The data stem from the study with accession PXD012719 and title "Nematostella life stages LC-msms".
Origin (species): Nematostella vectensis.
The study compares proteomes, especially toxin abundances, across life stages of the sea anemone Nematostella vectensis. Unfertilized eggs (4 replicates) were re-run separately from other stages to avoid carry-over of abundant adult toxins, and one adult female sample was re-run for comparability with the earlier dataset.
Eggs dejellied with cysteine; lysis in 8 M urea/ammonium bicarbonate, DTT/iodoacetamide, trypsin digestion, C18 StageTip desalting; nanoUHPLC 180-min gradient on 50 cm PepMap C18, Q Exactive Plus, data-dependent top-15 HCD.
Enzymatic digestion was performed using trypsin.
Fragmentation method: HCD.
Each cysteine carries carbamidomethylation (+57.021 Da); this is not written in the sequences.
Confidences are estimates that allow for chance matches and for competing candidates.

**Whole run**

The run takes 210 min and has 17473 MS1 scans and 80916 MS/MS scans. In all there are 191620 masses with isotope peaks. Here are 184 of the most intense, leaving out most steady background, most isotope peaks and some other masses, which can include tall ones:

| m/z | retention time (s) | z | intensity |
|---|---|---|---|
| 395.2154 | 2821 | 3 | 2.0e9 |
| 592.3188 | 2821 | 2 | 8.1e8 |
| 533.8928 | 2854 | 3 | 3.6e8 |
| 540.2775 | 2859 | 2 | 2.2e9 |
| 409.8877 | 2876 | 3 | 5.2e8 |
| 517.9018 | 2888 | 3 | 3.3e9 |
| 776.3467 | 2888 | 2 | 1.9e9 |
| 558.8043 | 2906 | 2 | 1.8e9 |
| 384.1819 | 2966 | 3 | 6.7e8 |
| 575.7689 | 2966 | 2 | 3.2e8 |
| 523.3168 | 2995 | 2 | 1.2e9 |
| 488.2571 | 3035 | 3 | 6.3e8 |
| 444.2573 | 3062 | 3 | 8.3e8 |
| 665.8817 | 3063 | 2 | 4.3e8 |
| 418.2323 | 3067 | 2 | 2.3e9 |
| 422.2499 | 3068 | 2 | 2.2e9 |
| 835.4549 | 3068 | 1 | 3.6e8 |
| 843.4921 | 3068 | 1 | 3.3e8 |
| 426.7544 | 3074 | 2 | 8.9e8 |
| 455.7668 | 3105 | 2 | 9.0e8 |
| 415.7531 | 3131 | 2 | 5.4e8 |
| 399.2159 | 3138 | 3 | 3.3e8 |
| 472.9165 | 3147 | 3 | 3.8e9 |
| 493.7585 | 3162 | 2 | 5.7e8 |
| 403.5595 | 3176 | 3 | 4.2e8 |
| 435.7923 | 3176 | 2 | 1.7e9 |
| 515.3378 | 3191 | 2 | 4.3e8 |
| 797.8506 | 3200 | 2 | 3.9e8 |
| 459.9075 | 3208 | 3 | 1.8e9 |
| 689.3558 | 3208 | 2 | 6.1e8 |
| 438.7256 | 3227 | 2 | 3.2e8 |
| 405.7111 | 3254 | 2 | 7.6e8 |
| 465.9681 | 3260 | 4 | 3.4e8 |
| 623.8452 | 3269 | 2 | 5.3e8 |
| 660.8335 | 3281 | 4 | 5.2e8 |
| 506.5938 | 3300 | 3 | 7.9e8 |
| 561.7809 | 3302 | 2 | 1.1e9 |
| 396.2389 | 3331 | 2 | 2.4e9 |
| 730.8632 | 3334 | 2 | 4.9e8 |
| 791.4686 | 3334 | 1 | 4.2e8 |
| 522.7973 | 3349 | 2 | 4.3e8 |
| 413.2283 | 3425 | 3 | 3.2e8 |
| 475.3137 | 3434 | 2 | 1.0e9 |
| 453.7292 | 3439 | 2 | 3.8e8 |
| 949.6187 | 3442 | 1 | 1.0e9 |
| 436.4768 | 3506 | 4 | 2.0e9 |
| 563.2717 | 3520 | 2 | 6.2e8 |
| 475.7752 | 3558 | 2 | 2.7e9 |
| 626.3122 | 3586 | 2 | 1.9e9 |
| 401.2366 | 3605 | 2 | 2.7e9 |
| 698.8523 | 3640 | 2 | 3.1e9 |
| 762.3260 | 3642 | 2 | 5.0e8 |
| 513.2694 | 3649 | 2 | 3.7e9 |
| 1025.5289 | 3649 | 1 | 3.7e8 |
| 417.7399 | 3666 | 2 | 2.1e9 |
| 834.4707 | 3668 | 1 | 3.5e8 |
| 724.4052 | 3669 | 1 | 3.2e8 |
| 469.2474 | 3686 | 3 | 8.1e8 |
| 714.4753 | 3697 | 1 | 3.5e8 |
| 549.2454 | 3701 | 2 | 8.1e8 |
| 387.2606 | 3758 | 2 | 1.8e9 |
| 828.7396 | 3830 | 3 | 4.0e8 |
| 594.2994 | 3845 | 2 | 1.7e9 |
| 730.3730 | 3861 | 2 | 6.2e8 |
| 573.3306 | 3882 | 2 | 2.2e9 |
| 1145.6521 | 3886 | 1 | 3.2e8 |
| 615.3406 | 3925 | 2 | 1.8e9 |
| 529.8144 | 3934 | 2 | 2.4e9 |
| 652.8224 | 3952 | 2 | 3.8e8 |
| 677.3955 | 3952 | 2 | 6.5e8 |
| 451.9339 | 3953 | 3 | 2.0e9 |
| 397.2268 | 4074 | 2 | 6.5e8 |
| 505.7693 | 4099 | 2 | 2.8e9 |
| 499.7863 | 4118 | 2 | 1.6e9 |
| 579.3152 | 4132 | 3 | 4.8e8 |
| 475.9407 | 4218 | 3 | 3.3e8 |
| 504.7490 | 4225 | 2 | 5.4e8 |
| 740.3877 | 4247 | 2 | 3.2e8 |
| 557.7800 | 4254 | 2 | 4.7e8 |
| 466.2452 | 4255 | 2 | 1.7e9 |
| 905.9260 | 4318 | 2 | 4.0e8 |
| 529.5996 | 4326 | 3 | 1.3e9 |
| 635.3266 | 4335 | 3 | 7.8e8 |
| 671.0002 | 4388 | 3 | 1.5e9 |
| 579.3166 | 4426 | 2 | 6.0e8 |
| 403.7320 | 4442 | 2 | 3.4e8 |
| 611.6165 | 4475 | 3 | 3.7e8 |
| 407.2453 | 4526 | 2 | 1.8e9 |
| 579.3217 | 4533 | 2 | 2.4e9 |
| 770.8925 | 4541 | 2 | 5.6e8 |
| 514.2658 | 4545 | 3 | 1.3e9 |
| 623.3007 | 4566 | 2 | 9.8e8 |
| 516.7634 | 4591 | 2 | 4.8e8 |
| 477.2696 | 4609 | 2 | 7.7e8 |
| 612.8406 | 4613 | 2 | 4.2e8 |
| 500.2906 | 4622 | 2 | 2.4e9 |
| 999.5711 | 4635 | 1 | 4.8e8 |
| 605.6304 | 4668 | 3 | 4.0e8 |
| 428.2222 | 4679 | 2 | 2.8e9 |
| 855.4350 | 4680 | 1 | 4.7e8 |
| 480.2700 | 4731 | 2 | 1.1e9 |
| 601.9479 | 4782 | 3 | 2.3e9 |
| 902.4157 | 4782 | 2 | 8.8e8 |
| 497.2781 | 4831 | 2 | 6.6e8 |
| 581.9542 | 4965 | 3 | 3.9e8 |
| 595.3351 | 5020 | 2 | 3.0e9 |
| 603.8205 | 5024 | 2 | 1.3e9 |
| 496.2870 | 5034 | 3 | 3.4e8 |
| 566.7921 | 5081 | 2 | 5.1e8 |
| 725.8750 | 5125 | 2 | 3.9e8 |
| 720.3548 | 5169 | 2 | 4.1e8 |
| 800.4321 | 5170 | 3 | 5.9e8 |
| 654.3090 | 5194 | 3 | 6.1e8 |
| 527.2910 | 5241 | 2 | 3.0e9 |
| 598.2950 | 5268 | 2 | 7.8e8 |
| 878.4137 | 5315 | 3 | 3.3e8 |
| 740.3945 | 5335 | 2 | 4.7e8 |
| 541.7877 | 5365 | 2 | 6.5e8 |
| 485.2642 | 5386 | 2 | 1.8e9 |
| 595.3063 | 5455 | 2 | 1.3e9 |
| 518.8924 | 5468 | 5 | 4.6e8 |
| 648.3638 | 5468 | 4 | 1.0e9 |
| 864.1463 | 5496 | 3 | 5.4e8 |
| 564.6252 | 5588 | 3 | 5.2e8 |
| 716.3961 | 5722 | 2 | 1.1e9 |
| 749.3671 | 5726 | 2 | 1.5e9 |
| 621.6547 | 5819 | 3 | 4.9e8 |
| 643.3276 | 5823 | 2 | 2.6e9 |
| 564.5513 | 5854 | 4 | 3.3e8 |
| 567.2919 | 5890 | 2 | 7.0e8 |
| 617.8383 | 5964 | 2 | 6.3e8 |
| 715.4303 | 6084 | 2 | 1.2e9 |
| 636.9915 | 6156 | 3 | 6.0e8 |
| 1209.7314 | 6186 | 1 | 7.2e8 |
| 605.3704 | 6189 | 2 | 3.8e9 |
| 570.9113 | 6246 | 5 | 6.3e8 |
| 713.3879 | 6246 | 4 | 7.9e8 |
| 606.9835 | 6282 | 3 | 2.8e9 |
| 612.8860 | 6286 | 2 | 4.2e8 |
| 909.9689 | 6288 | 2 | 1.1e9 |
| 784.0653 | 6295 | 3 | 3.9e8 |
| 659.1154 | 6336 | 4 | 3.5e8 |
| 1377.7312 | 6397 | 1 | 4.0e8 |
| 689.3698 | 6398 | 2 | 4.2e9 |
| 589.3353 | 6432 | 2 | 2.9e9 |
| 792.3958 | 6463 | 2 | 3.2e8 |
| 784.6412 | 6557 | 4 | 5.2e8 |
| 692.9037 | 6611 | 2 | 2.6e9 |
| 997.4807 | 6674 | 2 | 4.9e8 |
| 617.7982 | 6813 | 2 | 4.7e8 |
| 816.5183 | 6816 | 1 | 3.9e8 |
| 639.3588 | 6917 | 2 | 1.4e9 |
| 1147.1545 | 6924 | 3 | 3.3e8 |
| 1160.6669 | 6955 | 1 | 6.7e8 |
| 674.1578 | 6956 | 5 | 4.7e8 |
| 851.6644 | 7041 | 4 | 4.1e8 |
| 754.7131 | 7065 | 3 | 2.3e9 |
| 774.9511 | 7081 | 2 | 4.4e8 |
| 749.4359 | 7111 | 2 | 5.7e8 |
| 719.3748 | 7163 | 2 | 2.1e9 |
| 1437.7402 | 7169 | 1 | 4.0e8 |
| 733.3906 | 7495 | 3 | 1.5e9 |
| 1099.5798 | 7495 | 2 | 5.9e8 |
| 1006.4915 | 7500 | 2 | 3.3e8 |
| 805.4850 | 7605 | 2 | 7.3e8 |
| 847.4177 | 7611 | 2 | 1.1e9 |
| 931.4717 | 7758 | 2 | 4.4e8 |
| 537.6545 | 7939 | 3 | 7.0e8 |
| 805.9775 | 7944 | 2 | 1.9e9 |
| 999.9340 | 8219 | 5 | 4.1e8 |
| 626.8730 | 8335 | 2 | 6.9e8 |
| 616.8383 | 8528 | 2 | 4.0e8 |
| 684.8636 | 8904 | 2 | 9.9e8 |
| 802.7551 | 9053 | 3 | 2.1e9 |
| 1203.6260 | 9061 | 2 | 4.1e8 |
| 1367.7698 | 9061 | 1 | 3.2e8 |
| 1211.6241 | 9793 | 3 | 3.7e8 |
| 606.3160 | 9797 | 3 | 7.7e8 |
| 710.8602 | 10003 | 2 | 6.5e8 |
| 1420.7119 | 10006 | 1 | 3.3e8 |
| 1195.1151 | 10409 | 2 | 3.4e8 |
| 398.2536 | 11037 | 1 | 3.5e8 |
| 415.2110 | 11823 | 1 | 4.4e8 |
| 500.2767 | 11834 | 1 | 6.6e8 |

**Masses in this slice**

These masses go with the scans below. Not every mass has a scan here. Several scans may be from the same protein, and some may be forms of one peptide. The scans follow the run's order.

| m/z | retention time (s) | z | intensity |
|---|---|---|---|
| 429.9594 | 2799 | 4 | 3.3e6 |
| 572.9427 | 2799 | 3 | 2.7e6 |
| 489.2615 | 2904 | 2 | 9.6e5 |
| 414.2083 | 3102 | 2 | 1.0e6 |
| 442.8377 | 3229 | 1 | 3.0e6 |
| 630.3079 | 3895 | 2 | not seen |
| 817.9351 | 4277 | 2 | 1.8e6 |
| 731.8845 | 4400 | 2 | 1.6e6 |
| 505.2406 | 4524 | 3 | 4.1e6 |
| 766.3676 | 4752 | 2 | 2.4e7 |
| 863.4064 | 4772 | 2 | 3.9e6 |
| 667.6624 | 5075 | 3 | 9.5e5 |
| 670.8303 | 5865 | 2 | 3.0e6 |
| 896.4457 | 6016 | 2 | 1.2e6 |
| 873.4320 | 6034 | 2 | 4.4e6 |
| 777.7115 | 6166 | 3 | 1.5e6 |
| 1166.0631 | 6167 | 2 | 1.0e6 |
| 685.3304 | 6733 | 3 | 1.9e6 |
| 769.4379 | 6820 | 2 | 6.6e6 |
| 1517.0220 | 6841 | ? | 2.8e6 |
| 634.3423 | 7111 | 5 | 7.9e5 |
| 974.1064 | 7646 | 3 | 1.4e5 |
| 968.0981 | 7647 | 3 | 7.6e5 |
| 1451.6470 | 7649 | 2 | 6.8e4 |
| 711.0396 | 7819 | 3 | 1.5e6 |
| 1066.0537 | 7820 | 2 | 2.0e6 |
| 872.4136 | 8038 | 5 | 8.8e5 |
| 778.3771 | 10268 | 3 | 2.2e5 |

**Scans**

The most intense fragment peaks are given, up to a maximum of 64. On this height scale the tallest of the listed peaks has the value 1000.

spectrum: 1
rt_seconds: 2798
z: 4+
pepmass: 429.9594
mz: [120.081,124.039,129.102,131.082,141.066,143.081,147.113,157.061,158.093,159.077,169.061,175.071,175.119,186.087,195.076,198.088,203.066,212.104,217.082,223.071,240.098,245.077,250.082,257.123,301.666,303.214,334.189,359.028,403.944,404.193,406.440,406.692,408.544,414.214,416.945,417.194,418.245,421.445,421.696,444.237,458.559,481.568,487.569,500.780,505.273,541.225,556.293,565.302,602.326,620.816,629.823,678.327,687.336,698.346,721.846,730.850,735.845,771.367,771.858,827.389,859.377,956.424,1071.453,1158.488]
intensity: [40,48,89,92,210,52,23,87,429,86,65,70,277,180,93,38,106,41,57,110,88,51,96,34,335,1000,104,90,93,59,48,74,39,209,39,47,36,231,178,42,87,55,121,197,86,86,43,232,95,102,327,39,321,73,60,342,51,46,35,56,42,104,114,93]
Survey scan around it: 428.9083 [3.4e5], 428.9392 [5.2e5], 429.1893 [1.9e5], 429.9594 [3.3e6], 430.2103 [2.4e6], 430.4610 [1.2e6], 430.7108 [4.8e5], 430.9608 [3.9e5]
Candidates, best first:
  NAASDEELREPSDKR - near certain, 99%
From: Multifunctional protein CAD (NEMVEDRAFT_v1g189113, A7SF31)
Fragment matches:
303.214  y(2)
158.093  a(2)
730.850  y(12)^2
301.666  y(5)^2
629.823  y(10)^2
687.336  y(11)^2
175.119  y(1)
565.302  y(9)^2
141.066  internal AS-H2O
500.780  y(8)^2
186.087  b(2)
487.569  y(12)^3
203.066  internal SD
334.189  y(8)^3
620.816  y(10)-H2O^2
602.326  y(5)
131.082  internal AS-CO
240.098  b(3)-NH3
458.559  y(11)^3
159.077  internal AS
505.273  y(4)
175.071  internal SD-CO
169.061  b(2)-NH3
721.846  y(12)-H2O^2
217.082  internal DE-CO
143.081  internal AA
245.077  internal DE
556.293  y(9)-H2O^2
444.237  y(7)^2
678.327  y(11)-H2O^2
418.245  y(3)
771.858  b(14)^2
257.123  b(3)

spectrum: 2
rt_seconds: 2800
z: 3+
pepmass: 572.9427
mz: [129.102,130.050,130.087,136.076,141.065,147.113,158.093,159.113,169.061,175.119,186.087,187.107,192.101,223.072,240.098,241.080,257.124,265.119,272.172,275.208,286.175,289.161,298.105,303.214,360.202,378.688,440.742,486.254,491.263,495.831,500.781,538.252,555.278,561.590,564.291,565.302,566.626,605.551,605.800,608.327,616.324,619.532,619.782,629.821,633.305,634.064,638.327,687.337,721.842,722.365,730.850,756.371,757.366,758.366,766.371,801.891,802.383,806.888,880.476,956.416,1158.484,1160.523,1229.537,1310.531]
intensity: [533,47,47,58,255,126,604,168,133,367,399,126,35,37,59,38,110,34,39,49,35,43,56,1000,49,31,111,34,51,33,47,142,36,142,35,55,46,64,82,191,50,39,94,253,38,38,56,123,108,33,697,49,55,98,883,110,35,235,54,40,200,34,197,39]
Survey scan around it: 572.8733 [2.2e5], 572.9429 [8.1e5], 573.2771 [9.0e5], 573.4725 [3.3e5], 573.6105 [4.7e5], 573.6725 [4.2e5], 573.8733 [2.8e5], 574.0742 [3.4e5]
The same neutral mass as scan 1, in a different charge state and at about the same time. The peaks in common include that scan's b(3), y(1), y(2), y(8)^2, y(9)^2, y(10)^2, y(11)^2 and y(12)^2.
Candidates, best first:
  NAASDEELREPSDKR - near certain, 99%
From: Multifunctional protein CAD (NEMVEDRAFT_v1g189113, A7SF31)
Fragment matches:
303.214  y(2)
766.371  y(13)^2
730.850  y(12)^2
158.093  a(2)
186.087  b(2)
175.119  y(1)
629.821  y(10)^2
169.061  b(2)-NH3
687.337  y(11)^2
801.891  y(14)^2
257.124  b(3)
721.842  y(12)-H2O^2
240.098  b(3)-NH3
757.366  y(13)-H2O^2
565.302  y(9)^2
500.781  y(8)^2

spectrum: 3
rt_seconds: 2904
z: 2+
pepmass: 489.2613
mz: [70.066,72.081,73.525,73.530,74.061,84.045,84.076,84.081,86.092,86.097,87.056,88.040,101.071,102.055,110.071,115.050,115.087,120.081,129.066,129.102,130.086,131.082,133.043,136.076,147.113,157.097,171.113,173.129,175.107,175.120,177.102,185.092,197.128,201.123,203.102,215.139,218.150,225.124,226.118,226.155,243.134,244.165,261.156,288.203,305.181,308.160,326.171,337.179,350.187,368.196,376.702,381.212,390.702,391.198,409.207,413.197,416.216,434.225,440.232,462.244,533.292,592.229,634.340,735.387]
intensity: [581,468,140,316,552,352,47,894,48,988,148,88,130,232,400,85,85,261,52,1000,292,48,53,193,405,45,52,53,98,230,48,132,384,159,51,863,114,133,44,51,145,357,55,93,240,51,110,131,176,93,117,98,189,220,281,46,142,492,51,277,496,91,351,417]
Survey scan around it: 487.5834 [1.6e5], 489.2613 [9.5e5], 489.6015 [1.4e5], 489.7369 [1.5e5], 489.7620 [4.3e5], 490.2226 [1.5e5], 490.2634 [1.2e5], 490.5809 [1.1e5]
Candidates, best first:
  ELTTVESAK - near certain, 99%
From: Multifunctional protein CAD (NEMVEDRAFT_v1g189113, A7SF31)
Fragment matches:
129.102  y(1)-H2O
86.097  Imm-L/I
84.081  Imm-K-NH3
215.139  a(2)
74.061  Imm-T
533.292  y(5)
434.225  y(4)
72.081  Imm-V
735.387  y(7)
147.113  y(1)
84.045  Imm-E-H2O
634.340  y(6)
130.086  y(1)-NH3
305.181  y(3)
102.055  a(1)
201.123  y(2)-NH3
243.134  b(2)
416.216  y(4)-H2O
225.124  b(2)-H2O
185.092  internal TT-H2O
218.150  y(2)
326.171  b(3)-H2O
175.107  internal TT-CO
368.196  y(7)^2
203.102  internal TT

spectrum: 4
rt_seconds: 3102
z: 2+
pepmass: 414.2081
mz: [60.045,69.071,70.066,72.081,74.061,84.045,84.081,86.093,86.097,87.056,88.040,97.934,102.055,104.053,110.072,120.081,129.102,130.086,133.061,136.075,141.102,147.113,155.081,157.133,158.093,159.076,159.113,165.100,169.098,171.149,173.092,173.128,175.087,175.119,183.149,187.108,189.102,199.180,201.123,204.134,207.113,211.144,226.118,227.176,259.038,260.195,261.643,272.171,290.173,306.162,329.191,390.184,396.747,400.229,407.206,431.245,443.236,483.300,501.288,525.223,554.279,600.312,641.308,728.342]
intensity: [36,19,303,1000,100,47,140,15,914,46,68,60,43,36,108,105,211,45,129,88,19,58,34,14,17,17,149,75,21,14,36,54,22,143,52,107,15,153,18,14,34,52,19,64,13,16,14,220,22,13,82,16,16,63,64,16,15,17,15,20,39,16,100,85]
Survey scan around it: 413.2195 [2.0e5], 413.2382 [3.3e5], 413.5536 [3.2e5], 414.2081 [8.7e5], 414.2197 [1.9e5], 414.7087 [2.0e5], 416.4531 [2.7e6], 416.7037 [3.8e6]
Candidates, best first:
  VSSFMTR - near certain, 98%
From: Multifunctional protein CAD (NEMVEDRAFT_v1g189113, A7SF31)
Fragment matches:
72.081  Imm-V
159.113  a(2)
175.119  y(1)
187.108  b(2)
120.081  Imm-F
74.061  Imm-T
641.308  y(5)
728.342  y(6)
407.206  y(3)
554.279  y(4)
60.045  Imm-S
104.053  Imm-M
169.098  b(2)-H2O
158.093  y(1)-NH3
390.184  y(3)-NH3

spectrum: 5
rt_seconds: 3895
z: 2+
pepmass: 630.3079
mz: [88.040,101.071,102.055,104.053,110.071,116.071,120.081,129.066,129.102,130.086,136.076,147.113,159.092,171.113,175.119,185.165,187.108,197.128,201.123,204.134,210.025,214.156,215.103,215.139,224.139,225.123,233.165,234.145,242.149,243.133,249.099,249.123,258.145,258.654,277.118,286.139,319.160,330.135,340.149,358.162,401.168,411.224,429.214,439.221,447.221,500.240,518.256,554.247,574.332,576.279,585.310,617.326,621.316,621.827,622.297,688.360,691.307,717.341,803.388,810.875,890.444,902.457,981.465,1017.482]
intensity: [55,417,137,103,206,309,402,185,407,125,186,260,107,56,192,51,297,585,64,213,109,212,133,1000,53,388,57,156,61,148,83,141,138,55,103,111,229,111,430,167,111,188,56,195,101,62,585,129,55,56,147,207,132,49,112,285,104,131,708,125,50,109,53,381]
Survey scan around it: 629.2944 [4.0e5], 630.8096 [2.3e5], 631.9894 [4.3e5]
Candidates, best first:
  EIDVDAVAQDGK - near certain, 99%
From: Multifunctional protein CAD (NEMVEDRAFT_v1g189113, A7SF31)
Fragment matches:
215.139  a(2)
803.388  y(8)
518.256  y(5)
340.149  b(3)-H2O
101.071  Imm-Q
129.102  y(1)-H2O
225.123  b(2)-H2O
1017.482  y(10)
187.108  y(2)-NH3
688.360  y(7)
147.113  y(1)
319.160  y(3)
204.134  y(2)
617.326  y(6)
439.221  b(4)-H2O
358.162  b(3)
243.133  b(2)
102.055  a(1)
215.103  internal DV
554.247  b(5)-H2O
130.086  y(1)-NH3
286.139  internal VDA
401.168  internal DVDA
902.457  y(9)
447.221  y(4)
500.240  y(5)-H2O
242.149  internal AVA
171.113  internal AV
429.214  y(4)-H2O
88.040  Imm-D

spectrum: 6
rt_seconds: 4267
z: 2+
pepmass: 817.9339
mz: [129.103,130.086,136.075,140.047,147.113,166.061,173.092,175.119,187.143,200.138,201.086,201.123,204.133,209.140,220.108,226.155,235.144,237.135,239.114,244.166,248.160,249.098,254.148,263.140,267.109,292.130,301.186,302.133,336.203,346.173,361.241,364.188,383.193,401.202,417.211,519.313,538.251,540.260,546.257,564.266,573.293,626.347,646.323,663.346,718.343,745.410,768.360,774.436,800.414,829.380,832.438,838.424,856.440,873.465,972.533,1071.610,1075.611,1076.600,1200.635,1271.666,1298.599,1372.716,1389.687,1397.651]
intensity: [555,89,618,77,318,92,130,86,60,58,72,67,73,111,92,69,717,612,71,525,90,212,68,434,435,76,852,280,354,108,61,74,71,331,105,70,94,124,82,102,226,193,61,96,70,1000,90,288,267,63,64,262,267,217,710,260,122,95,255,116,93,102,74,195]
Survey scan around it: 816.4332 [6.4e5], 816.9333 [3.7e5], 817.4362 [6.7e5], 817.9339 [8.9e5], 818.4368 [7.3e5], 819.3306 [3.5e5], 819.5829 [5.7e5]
Candidates, best first:
  YVTAEVVQPESATIK - near certain, 99%
From: Fibronectin type-III domain-containing protein (NEMVEDRAFT_v1g242500, A7S317)
Fragment matches:
745.410  y(7)
235.144  a(2)
972.533  y(9)
136.075  Imm-Y
129.103  y(1)-H2O
263.140  b(2)
401.202  internal VTAE
147.113  y(1)
302.133  internal TAE
856.440  y(8)-NH3
1071.610  y(10)
1200.635  y(11)
873.465  y(8)
173.092  internal TA
1271.666  y(12)
346.173  b(3)-H2O
417.211  b(4)-H2O
564.266  b(5)
1372.716  y(13)
663.346  b(6)
130.086  y(1)-NH3
546.257  b(5)-H2O
364.188  b(3)
201.086  internal AE
519.313  y(5)
201.123  internal VT
361.241  y(3)

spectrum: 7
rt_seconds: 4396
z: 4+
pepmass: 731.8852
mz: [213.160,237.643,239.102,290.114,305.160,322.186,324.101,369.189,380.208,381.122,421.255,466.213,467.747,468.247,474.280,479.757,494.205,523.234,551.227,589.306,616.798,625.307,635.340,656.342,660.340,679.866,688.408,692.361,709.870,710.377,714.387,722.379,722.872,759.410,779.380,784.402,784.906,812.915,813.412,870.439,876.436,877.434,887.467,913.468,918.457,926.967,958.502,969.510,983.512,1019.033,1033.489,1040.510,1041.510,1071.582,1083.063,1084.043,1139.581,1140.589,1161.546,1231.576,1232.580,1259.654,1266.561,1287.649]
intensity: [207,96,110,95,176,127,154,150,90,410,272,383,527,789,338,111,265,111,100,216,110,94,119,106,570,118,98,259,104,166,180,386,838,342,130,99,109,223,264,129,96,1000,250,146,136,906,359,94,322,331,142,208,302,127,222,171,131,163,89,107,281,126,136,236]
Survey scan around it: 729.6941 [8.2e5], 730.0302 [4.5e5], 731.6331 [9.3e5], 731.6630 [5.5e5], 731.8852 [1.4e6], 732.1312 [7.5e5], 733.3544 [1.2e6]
Candidates, best first: unknown

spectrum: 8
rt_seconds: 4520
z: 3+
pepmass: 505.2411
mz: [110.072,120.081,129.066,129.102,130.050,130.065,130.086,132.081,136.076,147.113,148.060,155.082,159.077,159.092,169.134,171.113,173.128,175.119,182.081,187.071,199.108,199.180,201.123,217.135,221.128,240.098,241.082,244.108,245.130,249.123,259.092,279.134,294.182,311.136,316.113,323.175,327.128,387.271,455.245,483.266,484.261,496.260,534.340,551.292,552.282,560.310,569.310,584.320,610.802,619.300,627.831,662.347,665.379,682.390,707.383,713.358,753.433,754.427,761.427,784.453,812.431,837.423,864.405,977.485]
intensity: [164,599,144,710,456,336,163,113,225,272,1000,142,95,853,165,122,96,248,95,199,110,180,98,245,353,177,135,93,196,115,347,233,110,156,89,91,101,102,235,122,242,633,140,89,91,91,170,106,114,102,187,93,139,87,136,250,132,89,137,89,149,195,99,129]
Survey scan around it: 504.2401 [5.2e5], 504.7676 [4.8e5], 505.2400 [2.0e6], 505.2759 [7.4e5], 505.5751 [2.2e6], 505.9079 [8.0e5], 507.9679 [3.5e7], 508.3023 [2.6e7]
Candidates, best first:
  QKGHDAPFIWGEE - toss-up, 60%
From: Uncharacterized protein (NEMVEDRAFT_v1g114899, A7SE54), if the peptide is right
Fragment matches:
148.060  y(1)
159.092  Imm-W
120.081  b(2)-H2O^2
130.050  y(1)-H2O
259.092  y(2)-H2O
110.072  Imm-H
977.485  b(9)-NH3
610.802  b(11)-NH3^2
619.300  b(11)^2
864.405  b(8)-NH3
316.113  y(3)-H2O

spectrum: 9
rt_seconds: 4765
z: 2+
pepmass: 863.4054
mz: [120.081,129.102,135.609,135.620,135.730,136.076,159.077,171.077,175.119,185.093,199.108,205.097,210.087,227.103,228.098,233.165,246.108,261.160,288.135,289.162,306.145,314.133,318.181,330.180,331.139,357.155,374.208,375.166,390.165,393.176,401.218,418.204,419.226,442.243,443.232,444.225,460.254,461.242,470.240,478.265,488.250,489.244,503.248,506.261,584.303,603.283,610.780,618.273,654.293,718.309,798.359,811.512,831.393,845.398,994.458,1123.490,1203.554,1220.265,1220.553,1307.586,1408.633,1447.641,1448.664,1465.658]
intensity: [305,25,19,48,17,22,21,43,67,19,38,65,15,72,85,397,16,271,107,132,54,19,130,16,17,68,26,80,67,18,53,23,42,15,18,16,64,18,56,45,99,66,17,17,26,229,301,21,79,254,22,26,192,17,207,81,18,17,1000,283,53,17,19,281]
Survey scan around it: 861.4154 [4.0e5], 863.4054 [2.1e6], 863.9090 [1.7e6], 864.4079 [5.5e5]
Candidates, best first:
  IFGTSPEYIDNAENR - near certain, 99%
From: Multifunctional protein CAD (NEMVEDRAFT_v1g189113, A7SF31)
Fragment matches:
1220.553  y(10)
233.165  a(2)
120.081  Imm-F
610.780  y(10)^2
1307.586  y(11)
1465.658  y(13)
261.160  b(2)
718.309  y(6)
603.283  y(5)
994.458  y(8)
831.393  y(7)
289.162  y(2)
318.181  b(3)
288.135  internal FGT-H2O
488.250  b(5)-H2O
228.098  internal GTS-H2O
1123.490  y(9)
654.293  y(11)^2
227.103  internal PE
175.119  y(1)
390.165  internal PEY
489.244  y(4)
205.097  internal FG
306.145  internal FGT
401.218  b(4)-H2O
1408.633  y(12)
478.265  a(5)
419.226  b(4)
199.108  internal PE-CO
418.204  y(3)
136.076  Imm-Y
798.359  y(14)-NH3^2
159.077  internal GT
618.273  internal PEYID
185.093  internal SP
314.133  internal SPE
393.176  internal FGTS
506.261  b(5)
1447.641  y(13)-H2O
503.248  internal PEYI
246.108  internal GTS

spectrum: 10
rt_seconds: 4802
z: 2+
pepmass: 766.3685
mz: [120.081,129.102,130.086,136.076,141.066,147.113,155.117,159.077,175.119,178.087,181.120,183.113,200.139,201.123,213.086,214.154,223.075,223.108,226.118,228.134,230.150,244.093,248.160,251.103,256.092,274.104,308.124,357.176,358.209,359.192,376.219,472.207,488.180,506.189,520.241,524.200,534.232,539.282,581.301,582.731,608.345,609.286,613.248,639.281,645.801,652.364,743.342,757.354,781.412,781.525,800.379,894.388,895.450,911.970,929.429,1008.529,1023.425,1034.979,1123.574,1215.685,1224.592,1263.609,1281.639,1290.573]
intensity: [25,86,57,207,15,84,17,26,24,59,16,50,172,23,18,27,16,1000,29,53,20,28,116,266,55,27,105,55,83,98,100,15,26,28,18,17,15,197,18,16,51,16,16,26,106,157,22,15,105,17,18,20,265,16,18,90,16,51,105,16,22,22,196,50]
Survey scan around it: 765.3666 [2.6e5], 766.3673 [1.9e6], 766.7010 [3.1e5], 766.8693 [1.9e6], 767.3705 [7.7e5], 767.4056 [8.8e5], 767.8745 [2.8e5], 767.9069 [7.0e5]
Candidates, best first:
  SYGTDINELYQTK - near certain, 99%
From: Uncharacterized protein (NEMVEDRAFT_v1g114899, A7SE54)
Fragment matches:
223.108  a(2)
251.103  b(2)
895.450  y(7)
136.076  Imm-Y
539.282  y(4)
1281.639  y(11)
200.139  internal IN-CO
652.364  y(5)
248.160  y(2)
781.412  y(6)
1123.574  y(9)
308.124  b(3)
376.219  y(3)
359.192  y(3)-NH3
1008.529  y(8)
129.102  y(1)-H2O
147.113  y(1)
358.209  y(3)-H2O
130.086  y(1)-NH3
357.176  internal INE
256.092  internal GTD-H2O
228.134  internal IN
506.189  b(5)-H2O
244.093  internal NE
274.104  internal GTD
159.077  internal GT
1263.609  y(11)-H2O
230.150  y(2)-H2O
520.241  internal NELY
524.200  b(5)
472.207  internal DINE
757.354  precursor-H2O^2
141.066  internal GT-H2O

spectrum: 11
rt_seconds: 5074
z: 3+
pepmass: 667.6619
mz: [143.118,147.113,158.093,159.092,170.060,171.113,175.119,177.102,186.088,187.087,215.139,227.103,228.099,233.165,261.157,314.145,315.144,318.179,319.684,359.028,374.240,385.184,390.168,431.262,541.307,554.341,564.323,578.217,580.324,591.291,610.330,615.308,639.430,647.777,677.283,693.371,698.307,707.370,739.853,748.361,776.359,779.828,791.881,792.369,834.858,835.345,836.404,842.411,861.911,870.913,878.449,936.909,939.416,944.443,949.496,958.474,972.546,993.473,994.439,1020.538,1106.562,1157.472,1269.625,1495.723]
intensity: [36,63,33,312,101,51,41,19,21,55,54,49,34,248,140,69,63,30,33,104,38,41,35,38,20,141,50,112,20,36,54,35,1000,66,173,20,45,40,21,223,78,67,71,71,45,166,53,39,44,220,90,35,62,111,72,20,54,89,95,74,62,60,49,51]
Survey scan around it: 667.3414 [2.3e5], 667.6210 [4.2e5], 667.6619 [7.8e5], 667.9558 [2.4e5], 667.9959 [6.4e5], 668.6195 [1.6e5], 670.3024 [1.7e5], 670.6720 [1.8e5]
Compared with scan 9, the neutral mass is about 275.17 Da heavier. Recurring here: scan 9's b(2) and b(3). Moved by the same mass: that scan's y(2) to 564.323 (y(4) here), y(3) to 693.371 (y(5) here), y(5) to 878.449 (y(7) here), y(6) to 993.473 (y(8) here), y(7) to 1106.562 (y(9) here).
Candidates, best first:
  IFGTSPEYIDNAENRFK - near certain, 99%
From: Multifunctional protein CAD (NEMVEDRAFT_v1g189113, A7SF31)
Fragment matches:
233.165  a(2)
748.361  y(12)^2
870.913  y(15)^2
261.157  b(2)
944.443  y(16)^2
878.449  y(7)
993.473  y(8)
791.881  y(13)^2
147.113  y(1)
1106.562  y(9)
1495.723  y(12)
564.323  y(4)
1269.625  y(10)
861.911  y(15)-H2O^2
842.411  y(14)^2
390.168  internal PEY
318.179  b(3)
739.853  y(12)-NH3^2
693.371  y(5)

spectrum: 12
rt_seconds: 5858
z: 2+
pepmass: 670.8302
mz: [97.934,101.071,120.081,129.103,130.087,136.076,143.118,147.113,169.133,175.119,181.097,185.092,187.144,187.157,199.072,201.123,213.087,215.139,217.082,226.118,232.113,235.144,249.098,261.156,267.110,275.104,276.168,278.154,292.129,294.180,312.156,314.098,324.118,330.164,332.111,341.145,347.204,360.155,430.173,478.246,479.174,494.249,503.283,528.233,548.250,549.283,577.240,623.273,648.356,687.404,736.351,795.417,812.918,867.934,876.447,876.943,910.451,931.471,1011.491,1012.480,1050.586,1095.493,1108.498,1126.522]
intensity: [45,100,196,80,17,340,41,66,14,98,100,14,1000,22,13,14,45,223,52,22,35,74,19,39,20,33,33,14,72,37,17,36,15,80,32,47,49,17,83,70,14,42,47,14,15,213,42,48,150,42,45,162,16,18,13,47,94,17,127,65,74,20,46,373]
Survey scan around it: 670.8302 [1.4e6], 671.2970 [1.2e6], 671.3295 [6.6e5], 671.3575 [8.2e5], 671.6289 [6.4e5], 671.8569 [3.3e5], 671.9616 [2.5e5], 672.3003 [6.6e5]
Candidates, best first:
  TLDTDFVAMATR - near certain, 99%
From: Multifunctional protein CAD (NEMVEDRAFT_v1g189113, A7SF31)
Fragment matches:
187.144  a(2)
1126.522  y(10)
215.139  b(2)
549.283  y(5)
120.081  Imm-F
795.417  y(7)
648.356  y(6)
1011.491  y(9)
175.119  y(1)
910.451  y(8)
330.164  b(3)
478.246  y(4)
217.082  internal DT
347.204  y(3)
1108.498  y(10)-H2O
314.098  internal DTD-H2O
276.168  y(2)
332.111  internal DTD
312.156  b(3)-H2O
528.233  b(5)-H2O
199.072  internal DT-H2O

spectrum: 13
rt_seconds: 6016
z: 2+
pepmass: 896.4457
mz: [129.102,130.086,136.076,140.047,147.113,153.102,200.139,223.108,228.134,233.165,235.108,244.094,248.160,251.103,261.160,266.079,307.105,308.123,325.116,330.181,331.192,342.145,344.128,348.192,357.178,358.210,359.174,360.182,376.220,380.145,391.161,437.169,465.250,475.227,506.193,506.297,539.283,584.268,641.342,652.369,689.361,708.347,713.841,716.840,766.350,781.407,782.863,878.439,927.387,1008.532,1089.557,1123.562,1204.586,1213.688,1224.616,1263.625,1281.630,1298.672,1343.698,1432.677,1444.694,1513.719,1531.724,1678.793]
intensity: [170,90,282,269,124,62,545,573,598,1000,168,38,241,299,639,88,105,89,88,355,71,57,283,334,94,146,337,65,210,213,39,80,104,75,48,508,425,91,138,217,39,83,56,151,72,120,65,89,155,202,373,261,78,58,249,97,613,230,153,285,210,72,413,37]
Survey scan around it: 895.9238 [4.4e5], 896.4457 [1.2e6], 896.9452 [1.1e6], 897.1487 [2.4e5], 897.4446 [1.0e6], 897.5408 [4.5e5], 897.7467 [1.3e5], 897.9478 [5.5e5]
Against scan 10, the neutral mass is about 260.15 Da heavier. Shared peaks include that scan's y(2), y(3), y(4), y(5), y(6), y(8), y(9) and y(11).
Candidates, best first:
  IFSYGTDINELYQTK - near certain, 99%
From: Uncharacterized protein (NEMVEDRAFT_v1g114899, A7SE54)
Fragment matches:
233.165  a(2)
261.160  b(2)
1281.630  y(11)
228.134  internal IN
223.108  internal SY-CO
200.139  internal IN-CO
539.283  y(4)
1531.724  y(13)
330.181  b(3)-H2O
348.192  b(3)
251.103  internal SY
136.076  Imm-Y
1123.562  y(9)
1224.616  y(10)
248.160  y(2)
652.369  y(5)
1444.694  y(12)
376.220  y(3)
1008.532  y(8)
129.102  y(1)-H2O
235.108  internal FS
358.210  y(3)-H2O
147.113  y(1)
781.407  y(6)
1263.625  y(11)-H2O
357.178  internal INE
130.086  y(1)-NH3
308.123  internal SYG
437.169  internal YGTD
1513.719  y(13)-H2O
713.841  y(12)-H2O^2
244.094  internal NE
1678.793  y(14)

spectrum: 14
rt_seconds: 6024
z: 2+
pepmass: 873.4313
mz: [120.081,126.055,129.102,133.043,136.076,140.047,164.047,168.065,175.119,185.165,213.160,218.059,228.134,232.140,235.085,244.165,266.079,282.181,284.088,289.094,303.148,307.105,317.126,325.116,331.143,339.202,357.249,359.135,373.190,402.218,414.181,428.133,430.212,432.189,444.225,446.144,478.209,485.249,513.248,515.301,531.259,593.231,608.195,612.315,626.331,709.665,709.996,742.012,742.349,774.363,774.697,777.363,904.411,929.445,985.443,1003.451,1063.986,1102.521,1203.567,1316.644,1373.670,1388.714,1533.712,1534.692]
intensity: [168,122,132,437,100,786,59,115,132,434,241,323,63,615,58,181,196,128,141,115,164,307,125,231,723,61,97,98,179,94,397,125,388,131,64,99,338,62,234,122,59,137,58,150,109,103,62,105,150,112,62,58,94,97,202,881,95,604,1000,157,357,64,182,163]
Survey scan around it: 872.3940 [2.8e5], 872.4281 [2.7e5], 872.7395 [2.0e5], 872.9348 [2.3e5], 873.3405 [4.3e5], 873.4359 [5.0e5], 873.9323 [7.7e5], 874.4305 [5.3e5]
Candidates, best first:
  VICGLTVEPALDMDGR - near certain, 99%
From: Multifunctional protein CAD (NEMVEDRAFT_v1g189113, A7SF31)
Fragment matches:
1203.567  y(11)
1003.451  y(9)
331.143  internal ICG
232.140  y(2)
1102.521  y(10)
133.043  Imm-C(cam)
185.165  a(2)
430.212  b(4)
1373.670  y(13)
478.209  y(4)
218.059  internal CG
213.160  b(2)
985.443  y(9)-H2O
1533.712  y(14)
373.190  b(3)
1316.644  y(12)
593.231  y(5)
175.119  y(1)
432.189  internal CGLT
282.181  internal PAL
626.331  b(6)-H2O
402.218  a(4)
444.225  internal ICGL
777.363  y(7)

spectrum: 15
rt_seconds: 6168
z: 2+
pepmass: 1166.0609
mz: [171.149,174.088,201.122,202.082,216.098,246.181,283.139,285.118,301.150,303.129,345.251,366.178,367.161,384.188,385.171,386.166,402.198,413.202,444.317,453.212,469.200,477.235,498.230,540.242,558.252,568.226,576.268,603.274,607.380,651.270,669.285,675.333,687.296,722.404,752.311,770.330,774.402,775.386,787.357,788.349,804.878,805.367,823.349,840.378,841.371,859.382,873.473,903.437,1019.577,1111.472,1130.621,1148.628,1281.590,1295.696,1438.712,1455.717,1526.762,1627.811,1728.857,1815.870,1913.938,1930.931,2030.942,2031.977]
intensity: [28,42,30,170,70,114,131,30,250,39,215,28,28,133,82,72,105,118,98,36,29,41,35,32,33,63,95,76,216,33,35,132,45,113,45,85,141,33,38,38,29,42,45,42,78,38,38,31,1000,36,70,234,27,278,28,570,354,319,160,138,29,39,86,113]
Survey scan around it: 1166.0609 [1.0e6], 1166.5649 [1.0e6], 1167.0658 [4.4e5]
Candidates, best first:
  NSVTNSTTACFEPSLDYVVVK - near certain, 99%
From: Multifunctional protein CAD (NEMVEDRAFT_v1g189113, A7SF31)
Fragment matches:
1019.577  y(9)
1455.717  y(12)
1526.762  y(13)
1627.811  y(14)
1295.696  y(11)
301.150  b(3)
1148.628  y(10)
607.380  y(5)
345.251  y(3)
202.082  b(2)
1728.857  y(15)
1815.870  y(16)
384.188  b(4)-H2O
675.333  internal PSLDYV
283.139  b(3)-H2O
413.202  internal PSLD
246.181  y(2)
722.404  y(6)
402.198  b(4)
444.317  y(4)
576.268  internal PSLDY
2030.942  y(18)
385.171  b(4)-NH3
603.274  b(6)
216.098  internal TN
1130.621  y(10)-H2O
687.296  b(7)-NH3
174.088  a(2)
805.367  b(8)
477.235  internal DYVV
303.129  internal TNS
788.349  b(8)-NH3
787.357  b(8)-H2O
859.382  b(9)-NH3
498.230  b(5)-H2O
201.122  internal VT
285.118  internal TNS-H2O
1438.712  y(12)-NH3

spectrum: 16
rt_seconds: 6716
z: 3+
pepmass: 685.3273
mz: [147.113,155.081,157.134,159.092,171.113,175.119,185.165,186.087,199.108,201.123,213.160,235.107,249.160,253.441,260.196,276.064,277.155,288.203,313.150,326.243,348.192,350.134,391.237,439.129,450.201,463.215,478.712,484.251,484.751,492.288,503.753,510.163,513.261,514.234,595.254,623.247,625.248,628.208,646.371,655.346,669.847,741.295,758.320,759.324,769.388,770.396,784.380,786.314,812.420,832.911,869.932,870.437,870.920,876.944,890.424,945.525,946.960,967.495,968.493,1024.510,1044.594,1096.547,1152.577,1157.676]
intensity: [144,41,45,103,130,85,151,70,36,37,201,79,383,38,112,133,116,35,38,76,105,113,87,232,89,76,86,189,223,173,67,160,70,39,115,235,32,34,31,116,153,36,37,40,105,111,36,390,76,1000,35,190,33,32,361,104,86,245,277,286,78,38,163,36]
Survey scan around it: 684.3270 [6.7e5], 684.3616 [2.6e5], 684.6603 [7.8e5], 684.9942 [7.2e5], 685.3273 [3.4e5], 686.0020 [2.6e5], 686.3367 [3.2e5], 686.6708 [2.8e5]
Candidates, best first:
  CDYALYLGAGPTNYTMLK picked at isotope +3 - near certain, 99%
From: Multifunctional protein CAD (NEMVEDRAFT_v1g189113, A7SF31)
Fragment matches:
786.314  b(6)
1024.510  y(9)
968.493  y(8) isotope
967.495  y(8)
623.247  b(5)
439.129  b(3)
484.751  y(8)^2 isotope
870.437  y(7)
484.251  y(8)^2
492.288  y(4)
1152.577  y(11)
510.163  b(4)
147.113  y(1)
276.064  b(2)
655.346  y(5)
595.254  a(5)
350.134  internal DYA
260.196  y(2)
770.396  y(6) isotope
769.388  y(6)
348.192  internal YAL
391.237  y(3)
463.215  internal DYAL
186.087  internal GAG
503.753  y(9)-H2O^2
759.324  a(6) isotope
313.150  internal PTN
758.320  a(6)

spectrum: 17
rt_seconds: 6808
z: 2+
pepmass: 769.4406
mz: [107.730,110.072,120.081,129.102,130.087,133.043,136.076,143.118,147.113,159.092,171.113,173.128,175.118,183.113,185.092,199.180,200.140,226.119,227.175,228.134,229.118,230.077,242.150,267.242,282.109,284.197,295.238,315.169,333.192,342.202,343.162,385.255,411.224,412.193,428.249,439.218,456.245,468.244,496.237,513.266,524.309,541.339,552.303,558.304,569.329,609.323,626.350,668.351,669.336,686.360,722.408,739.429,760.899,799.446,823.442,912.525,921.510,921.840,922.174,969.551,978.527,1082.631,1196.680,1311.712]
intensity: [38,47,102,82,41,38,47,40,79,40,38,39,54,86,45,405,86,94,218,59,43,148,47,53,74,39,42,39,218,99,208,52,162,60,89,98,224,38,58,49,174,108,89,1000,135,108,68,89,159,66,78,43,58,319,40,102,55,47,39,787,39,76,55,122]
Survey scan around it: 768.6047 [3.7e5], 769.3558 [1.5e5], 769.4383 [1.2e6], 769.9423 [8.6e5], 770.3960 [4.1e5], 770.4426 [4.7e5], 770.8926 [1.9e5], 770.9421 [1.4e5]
Candidates, best first:
  LLDNIGILQPQWK - near certain, 99%
From: Multifunctional protein CAD (NEMVEDRAFT_v1g189113, A7SF31)
Fragment matches:
558.304  y(4)
969.551  y(8)
199.180  a(2)
799.446  y(6)
456.245  b(4)
333.192  y(2)
227.175  b(2)
343.162  internal LDN
669.336  y(5)-NH3
230.077  internal DN
569.329  b(5)
1311.712  y(11)
609.323  b(6)-NH3
912.525  y(7)
342.202  b(3)
439.218  b(4)-NH3
226.119  internal QP
428.249  a(4)
552.303  b(5)-NH3
200.140  internal NI-CO
129.102  y(1)-H2O
147.113  y(1)
722.408  b(7)-NH3
1082.631  y(9)
626.350  b(6)
686.360  y(5)
228.134  internal NI
1196.680  y(10)
242.150  internal LQ
229.118  internal LD
739.429  b(7)
130.087  y(1)-NH3
159.092  Imm-W
143.118  internal IG-CO
284.197  internal IGI
171.113  internal IG

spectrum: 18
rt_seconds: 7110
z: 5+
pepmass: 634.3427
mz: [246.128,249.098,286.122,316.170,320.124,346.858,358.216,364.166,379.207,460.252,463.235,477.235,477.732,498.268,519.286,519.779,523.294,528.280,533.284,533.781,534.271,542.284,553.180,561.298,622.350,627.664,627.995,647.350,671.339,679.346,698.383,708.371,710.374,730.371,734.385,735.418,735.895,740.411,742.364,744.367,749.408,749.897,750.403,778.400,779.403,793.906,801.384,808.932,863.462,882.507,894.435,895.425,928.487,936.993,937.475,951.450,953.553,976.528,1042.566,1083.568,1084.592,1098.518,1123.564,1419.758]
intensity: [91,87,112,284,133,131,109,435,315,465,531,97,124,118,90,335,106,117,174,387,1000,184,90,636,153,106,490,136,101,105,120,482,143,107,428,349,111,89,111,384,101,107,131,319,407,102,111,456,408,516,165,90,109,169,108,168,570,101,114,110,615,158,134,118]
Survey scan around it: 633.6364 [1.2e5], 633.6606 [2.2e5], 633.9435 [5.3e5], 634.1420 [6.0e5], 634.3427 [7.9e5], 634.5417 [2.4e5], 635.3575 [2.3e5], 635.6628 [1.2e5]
Candidates, best first:
  QHIHDKNPIPLFGICLGHQLLSLAVGCK picked at isotope +2 - very likely, 90%
From: Multifunctional protein CAD (NEMVEDRAFT_v1g189113, A7SF31)
Fragment matches:
534.271  y(5)
463.235  y(4)
364.166  y(3)
734.385  y(7)
863.462  y(16)^2
533.781  b(9)-NH3^2
778.400  y(14)^2
379.207  b(3)
542.284  b(9)^2
533.284  b(9)-H2O^2
936.993  y(17)^2
647.350  y(6)
477.732  b(8)-NH3^2 isotope
698.383  y(13)^2
742.364  b(6)-NH3
1083.568  b(9)
928.487  y(17)-NH3^2
749.408  b(13)^2
477.235  b(8)-NH3^2
740.411  b(13)-H2O^2
249.098  b(2)-NH3

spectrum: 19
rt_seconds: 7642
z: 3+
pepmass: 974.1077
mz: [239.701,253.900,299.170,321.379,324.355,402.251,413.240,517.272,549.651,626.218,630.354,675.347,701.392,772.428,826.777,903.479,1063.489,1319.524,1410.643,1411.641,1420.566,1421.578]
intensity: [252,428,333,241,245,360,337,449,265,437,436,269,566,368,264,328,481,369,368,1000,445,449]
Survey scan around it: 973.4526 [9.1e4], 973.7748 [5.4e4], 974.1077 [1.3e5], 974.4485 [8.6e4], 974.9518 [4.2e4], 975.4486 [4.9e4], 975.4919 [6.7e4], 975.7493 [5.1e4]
Candidates, best first:
  NGDFDGVFLSNGP(ox)GDPSYCMAAIDNIR picked at isotope +2 - very likely, 90%
From: Multifunctional protein CAD (NEMVEDRAFT_v1g189113, A7SF31)
Fragment matches:
1411.641  y(12) isotope
701.392  y(6)
1063.489  y(9)
517.272  y(4)
630.354  y(5)
772.428  y(7)
1410.643  y(12)
903.479  y(8)

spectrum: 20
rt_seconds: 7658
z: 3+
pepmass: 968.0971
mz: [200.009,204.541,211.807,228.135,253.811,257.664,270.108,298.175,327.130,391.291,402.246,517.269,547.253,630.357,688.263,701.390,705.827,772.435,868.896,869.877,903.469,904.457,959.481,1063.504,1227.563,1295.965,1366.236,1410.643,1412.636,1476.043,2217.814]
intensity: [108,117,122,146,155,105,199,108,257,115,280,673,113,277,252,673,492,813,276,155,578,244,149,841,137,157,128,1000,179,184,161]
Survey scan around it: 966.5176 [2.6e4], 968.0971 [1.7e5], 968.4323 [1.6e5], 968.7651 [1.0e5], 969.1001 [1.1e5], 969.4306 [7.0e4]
Candidates, best first:
  NGDFDGVFLSNGPGDPSYCMAAIDNIR - very likely, 90%
From: Multifunctional protein CAD (NEMVEDRAFT_v1g189113, A7SF31)
Fragment matches:
1410.643  y(12)
1063.504  y(9)
772.435  y(7)
701.390  y(6)
517.269  y(4)
903.469  y(8)
705.827  y(12)^2
402.246  y(3)
630.357  y(5)
868.896  y(16)^2
327.130  internal GPGD
688.263  b(7)-NH3
270.108  internal PGD
228.135  internal NI

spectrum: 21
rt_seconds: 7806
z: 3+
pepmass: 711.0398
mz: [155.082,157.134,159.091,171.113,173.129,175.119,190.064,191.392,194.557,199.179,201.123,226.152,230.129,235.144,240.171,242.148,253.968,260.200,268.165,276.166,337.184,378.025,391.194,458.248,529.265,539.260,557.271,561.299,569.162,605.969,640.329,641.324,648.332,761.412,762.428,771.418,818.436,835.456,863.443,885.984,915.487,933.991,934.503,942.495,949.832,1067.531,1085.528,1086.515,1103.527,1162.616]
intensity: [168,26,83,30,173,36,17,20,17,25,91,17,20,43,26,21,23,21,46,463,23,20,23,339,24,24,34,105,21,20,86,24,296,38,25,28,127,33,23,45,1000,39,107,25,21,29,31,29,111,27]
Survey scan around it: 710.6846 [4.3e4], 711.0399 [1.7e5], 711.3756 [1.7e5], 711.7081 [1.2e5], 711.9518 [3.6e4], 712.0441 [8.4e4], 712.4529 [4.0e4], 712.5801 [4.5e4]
Candidates, best first:
  SLSTWLTEQGIPGISGIDTR - near certain, 99%
From: Multifunctional protein CAD (NEMVEDRAFT_v1g189113, A7SF31)
Fragment matches:
915.487  y(9)
276.166  y(2)
458.248  y(9)^2
648.332  y(6)
173.129  a(2)
155.082  internal PG
818.436  y(8)
1103.527  b(10)
561.299  y(5)
201.123  b(2)
159.091  Imm-W
268.165  internal GIP
761.412  y(7)
175.119  y(1)
557.271  b(5)-H2O
1085.528  b(10)-H2O
171.113  internal GI
1086.515  b(10)-NH3
391.194  y(3)
863.443  y(16)-NH3^2

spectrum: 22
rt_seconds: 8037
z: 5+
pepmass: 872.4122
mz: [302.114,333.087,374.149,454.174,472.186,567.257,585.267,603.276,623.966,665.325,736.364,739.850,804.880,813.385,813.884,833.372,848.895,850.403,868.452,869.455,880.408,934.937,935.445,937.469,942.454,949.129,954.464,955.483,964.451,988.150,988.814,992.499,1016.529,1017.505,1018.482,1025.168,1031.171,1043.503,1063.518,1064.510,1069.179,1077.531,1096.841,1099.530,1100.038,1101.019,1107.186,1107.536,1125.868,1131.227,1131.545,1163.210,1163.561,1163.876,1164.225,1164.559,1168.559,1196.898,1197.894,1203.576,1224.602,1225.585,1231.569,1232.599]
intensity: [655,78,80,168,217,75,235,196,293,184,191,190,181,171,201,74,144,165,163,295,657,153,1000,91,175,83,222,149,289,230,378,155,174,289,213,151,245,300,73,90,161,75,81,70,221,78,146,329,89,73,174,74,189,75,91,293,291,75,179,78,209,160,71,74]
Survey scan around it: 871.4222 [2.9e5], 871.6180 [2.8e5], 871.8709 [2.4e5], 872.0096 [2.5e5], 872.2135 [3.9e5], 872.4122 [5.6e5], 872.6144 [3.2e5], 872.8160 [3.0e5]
Candidates, best first:
  DWSTLFTNANDQTNEGIIHNTLPFFSVQFHPEHMGGPR picked at isotope +3 - long shot, 20%
  DWSTLFTNAN(deam)DQTNEGIIHNTLPFFSVQFHPEHMGGPR picked at isotope +2 - long shot, 20%
  DWSTLFTNANDQTN(deam)EGIIHNTLPFFSVQFHPEHMGGPR picked at isotope +2 - long shot, 20%
  DWSTLFTN(deam)ANDQTNEGIIHNTLPFFSVQFHPEHMGGPR picked at isotope +2 - long shot, 20%
From: Multifunctional protein CAD (NEMVEDRAFT_v1g189113, A7SF31), if the peptide is right
Fragment matches for the first candidate:
935.445  y(16)^2
880.408  y(8)
302.114  b(2)
623.966  y(16)^3
585.267  b(5)-H2O
988.150  y(26)^3
954.464  y(25)^3
1100.038  y(19)^2 isotope
472.186  b(4)-H2O
1224.602  y(21)^2
813.884  y(14)^2 isotope
603.276  b(5)
739.850  y(13)^2
813.385  y(14)^2
1069.179  y(28)^3
1107.186  y(29)^3
1099.530  y(19)^2

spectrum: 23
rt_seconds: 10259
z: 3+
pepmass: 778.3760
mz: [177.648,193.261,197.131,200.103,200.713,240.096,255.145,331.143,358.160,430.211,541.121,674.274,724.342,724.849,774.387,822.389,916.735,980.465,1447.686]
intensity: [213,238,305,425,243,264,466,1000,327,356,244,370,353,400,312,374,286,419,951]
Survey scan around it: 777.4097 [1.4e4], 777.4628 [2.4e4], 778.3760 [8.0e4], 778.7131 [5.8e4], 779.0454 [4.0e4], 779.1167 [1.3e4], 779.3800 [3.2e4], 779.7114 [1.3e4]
Candidates, best first:
  (carb)-VGMVDEIVPLGEASAAAMAAMEK - toss-up, 40%
From: Uncharacterized protein (NEMVEDRAFT_v1g114899, A7SE54), if the peptide is right
Fragment matches:
331.143  b(3)
1447.686  y(15)
200.103  b(2)
980.465  y(10)
724.849  y(15)^2 isotope
822.389  y(8)
674.274  b(6)
430.211  b(4)
724.342  y(15)^2
358.160  internal DEI

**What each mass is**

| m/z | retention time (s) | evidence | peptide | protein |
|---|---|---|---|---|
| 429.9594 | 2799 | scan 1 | NAASDEELREPSDKR | Multifunctional protein CAD (A7SF31) |
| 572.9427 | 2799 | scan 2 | NAASDEELREPSDKR | Multifunctional protein CAD (A7SF31) |
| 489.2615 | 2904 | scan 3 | ELTTVESAK | Multifunctional protein CAD (A7SF31) |
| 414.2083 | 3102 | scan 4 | VSSFMTR | Multifunctional protein CAD (A7SF31) |
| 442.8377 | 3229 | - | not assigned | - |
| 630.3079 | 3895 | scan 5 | EIDVDAVAQDGK | Multifunctional protein CAD (A7SF31) |
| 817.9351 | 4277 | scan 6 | YVTAEVVQPESATIK | Fibronectin type-III domain-containing protein (A7S317) |
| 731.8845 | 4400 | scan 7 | not assigned | - |
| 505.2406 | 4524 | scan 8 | QKGHDAPFIWGEE (uncertain) | Uncharacterized protein (A7SE54), if the peptide is right |
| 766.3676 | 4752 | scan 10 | SYGTDINELYQTK | Uncharacterized protein (A7SE54) |
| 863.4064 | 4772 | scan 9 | IFGTSPEYIDNAENR | Multifunctional protein CAD (A7SF31) |
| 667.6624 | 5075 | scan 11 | IFGTSPEYIDNAENRFK | Multifunctional protein CAD (A7SF31) |
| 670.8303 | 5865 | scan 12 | TLDTDFVAMATR | Multifunctional protein CAD (A7SF31) |
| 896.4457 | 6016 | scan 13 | IFSYGTDINELYQTK | Uncharacterized protein (A7SE54) |
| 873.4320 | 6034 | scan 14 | VICGLTVEPALDMDGR | Multifunctional protein CAD (A7SF31) |
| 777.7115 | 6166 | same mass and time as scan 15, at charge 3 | NSVTNSTTACFEPSLDYVVVK | Multifunctional protein CAD (A7SF31) |
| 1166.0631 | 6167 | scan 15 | NSVTNSTTACFEPSLDYVVVK | Multifunctional protein CAD (A7SF31) |
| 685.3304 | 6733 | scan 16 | CDYALYLGAGPTNYTMLK picked at isotope +3 | Multifunctional protein CAD (A7SF31) |
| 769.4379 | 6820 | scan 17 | LLDNIGILQPQWK | Multifunctional protein CAD (A7SF31) |
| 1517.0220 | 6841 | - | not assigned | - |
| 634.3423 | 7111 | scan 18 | QHIHDKNPIPLFGICLGHQLLSLAVGCK picked at isotope +2 | Multifunctional protein CAD (A7SF31) |
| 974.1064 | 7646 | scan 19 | NGDFDGVFLSNGP(ox)GDPSYCMAAIDNIR picked at isotope +2 | Multifunctional protein CAD (A7SF31) |
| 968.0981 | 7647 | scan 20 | NGDFDGVFLSNGPGDPSYCMAAIDNIR | Multifunctional protein CAD (A7SF31) |
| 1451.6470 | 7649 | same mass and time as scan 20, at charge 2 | NGDFDGVFLSNGPGDPSYCMAAIDNIR | Multifunctional protein CAD (A7SF31) |
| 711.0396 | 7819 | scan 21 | SLSTWLTEQGIPGISGIDTR | Multifunctional protein CAD (A7SF31) |
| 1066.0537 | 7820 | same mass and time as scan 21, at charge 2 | SLSTWLTEQGIPGISGIDTR | Multifunctional protein CAD (A7SF31) |
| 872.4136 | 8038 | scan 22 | DWSTLFTNANDQTNEGIIHNTLPFFSVQFHPEHMGGPR picked at isotope +3 (only a guess) | Multifunctional protein CAD (A7SF31), if the peptide is right |
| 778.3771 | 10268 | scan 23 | (carb)-VGMVDEIVPLGEASAAAMAAMEK (only a guess) | Uncharacterized protein (A7SE54), if the peptide is right |

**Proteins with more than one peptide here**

- Scans 1, 2, 3, 4, 5, 9, 11, 12, 14, 15, 16, 17, 18, 19, 20 and 21: 14 peptides of Multifunctional protein CAD (NEMVEDRAFT_v1g189113, A7SF31). These scans cover residues 103-122, 215-269, 721-741, 797-811, 1038-1054, 1058-1079, 1138-1149, 1233-1260, 1414-1420 and 1538-1555 of its 2213 residues. Scan 22 may belong here too.
- Scans 10 and 13: 2 peptides of Uncharacterized protein (NEMVEDRAFT_v1g114899, A7SE54). These scans cover residues 62-76 of its 260 residues. Scans 8 and 23 may belong here too.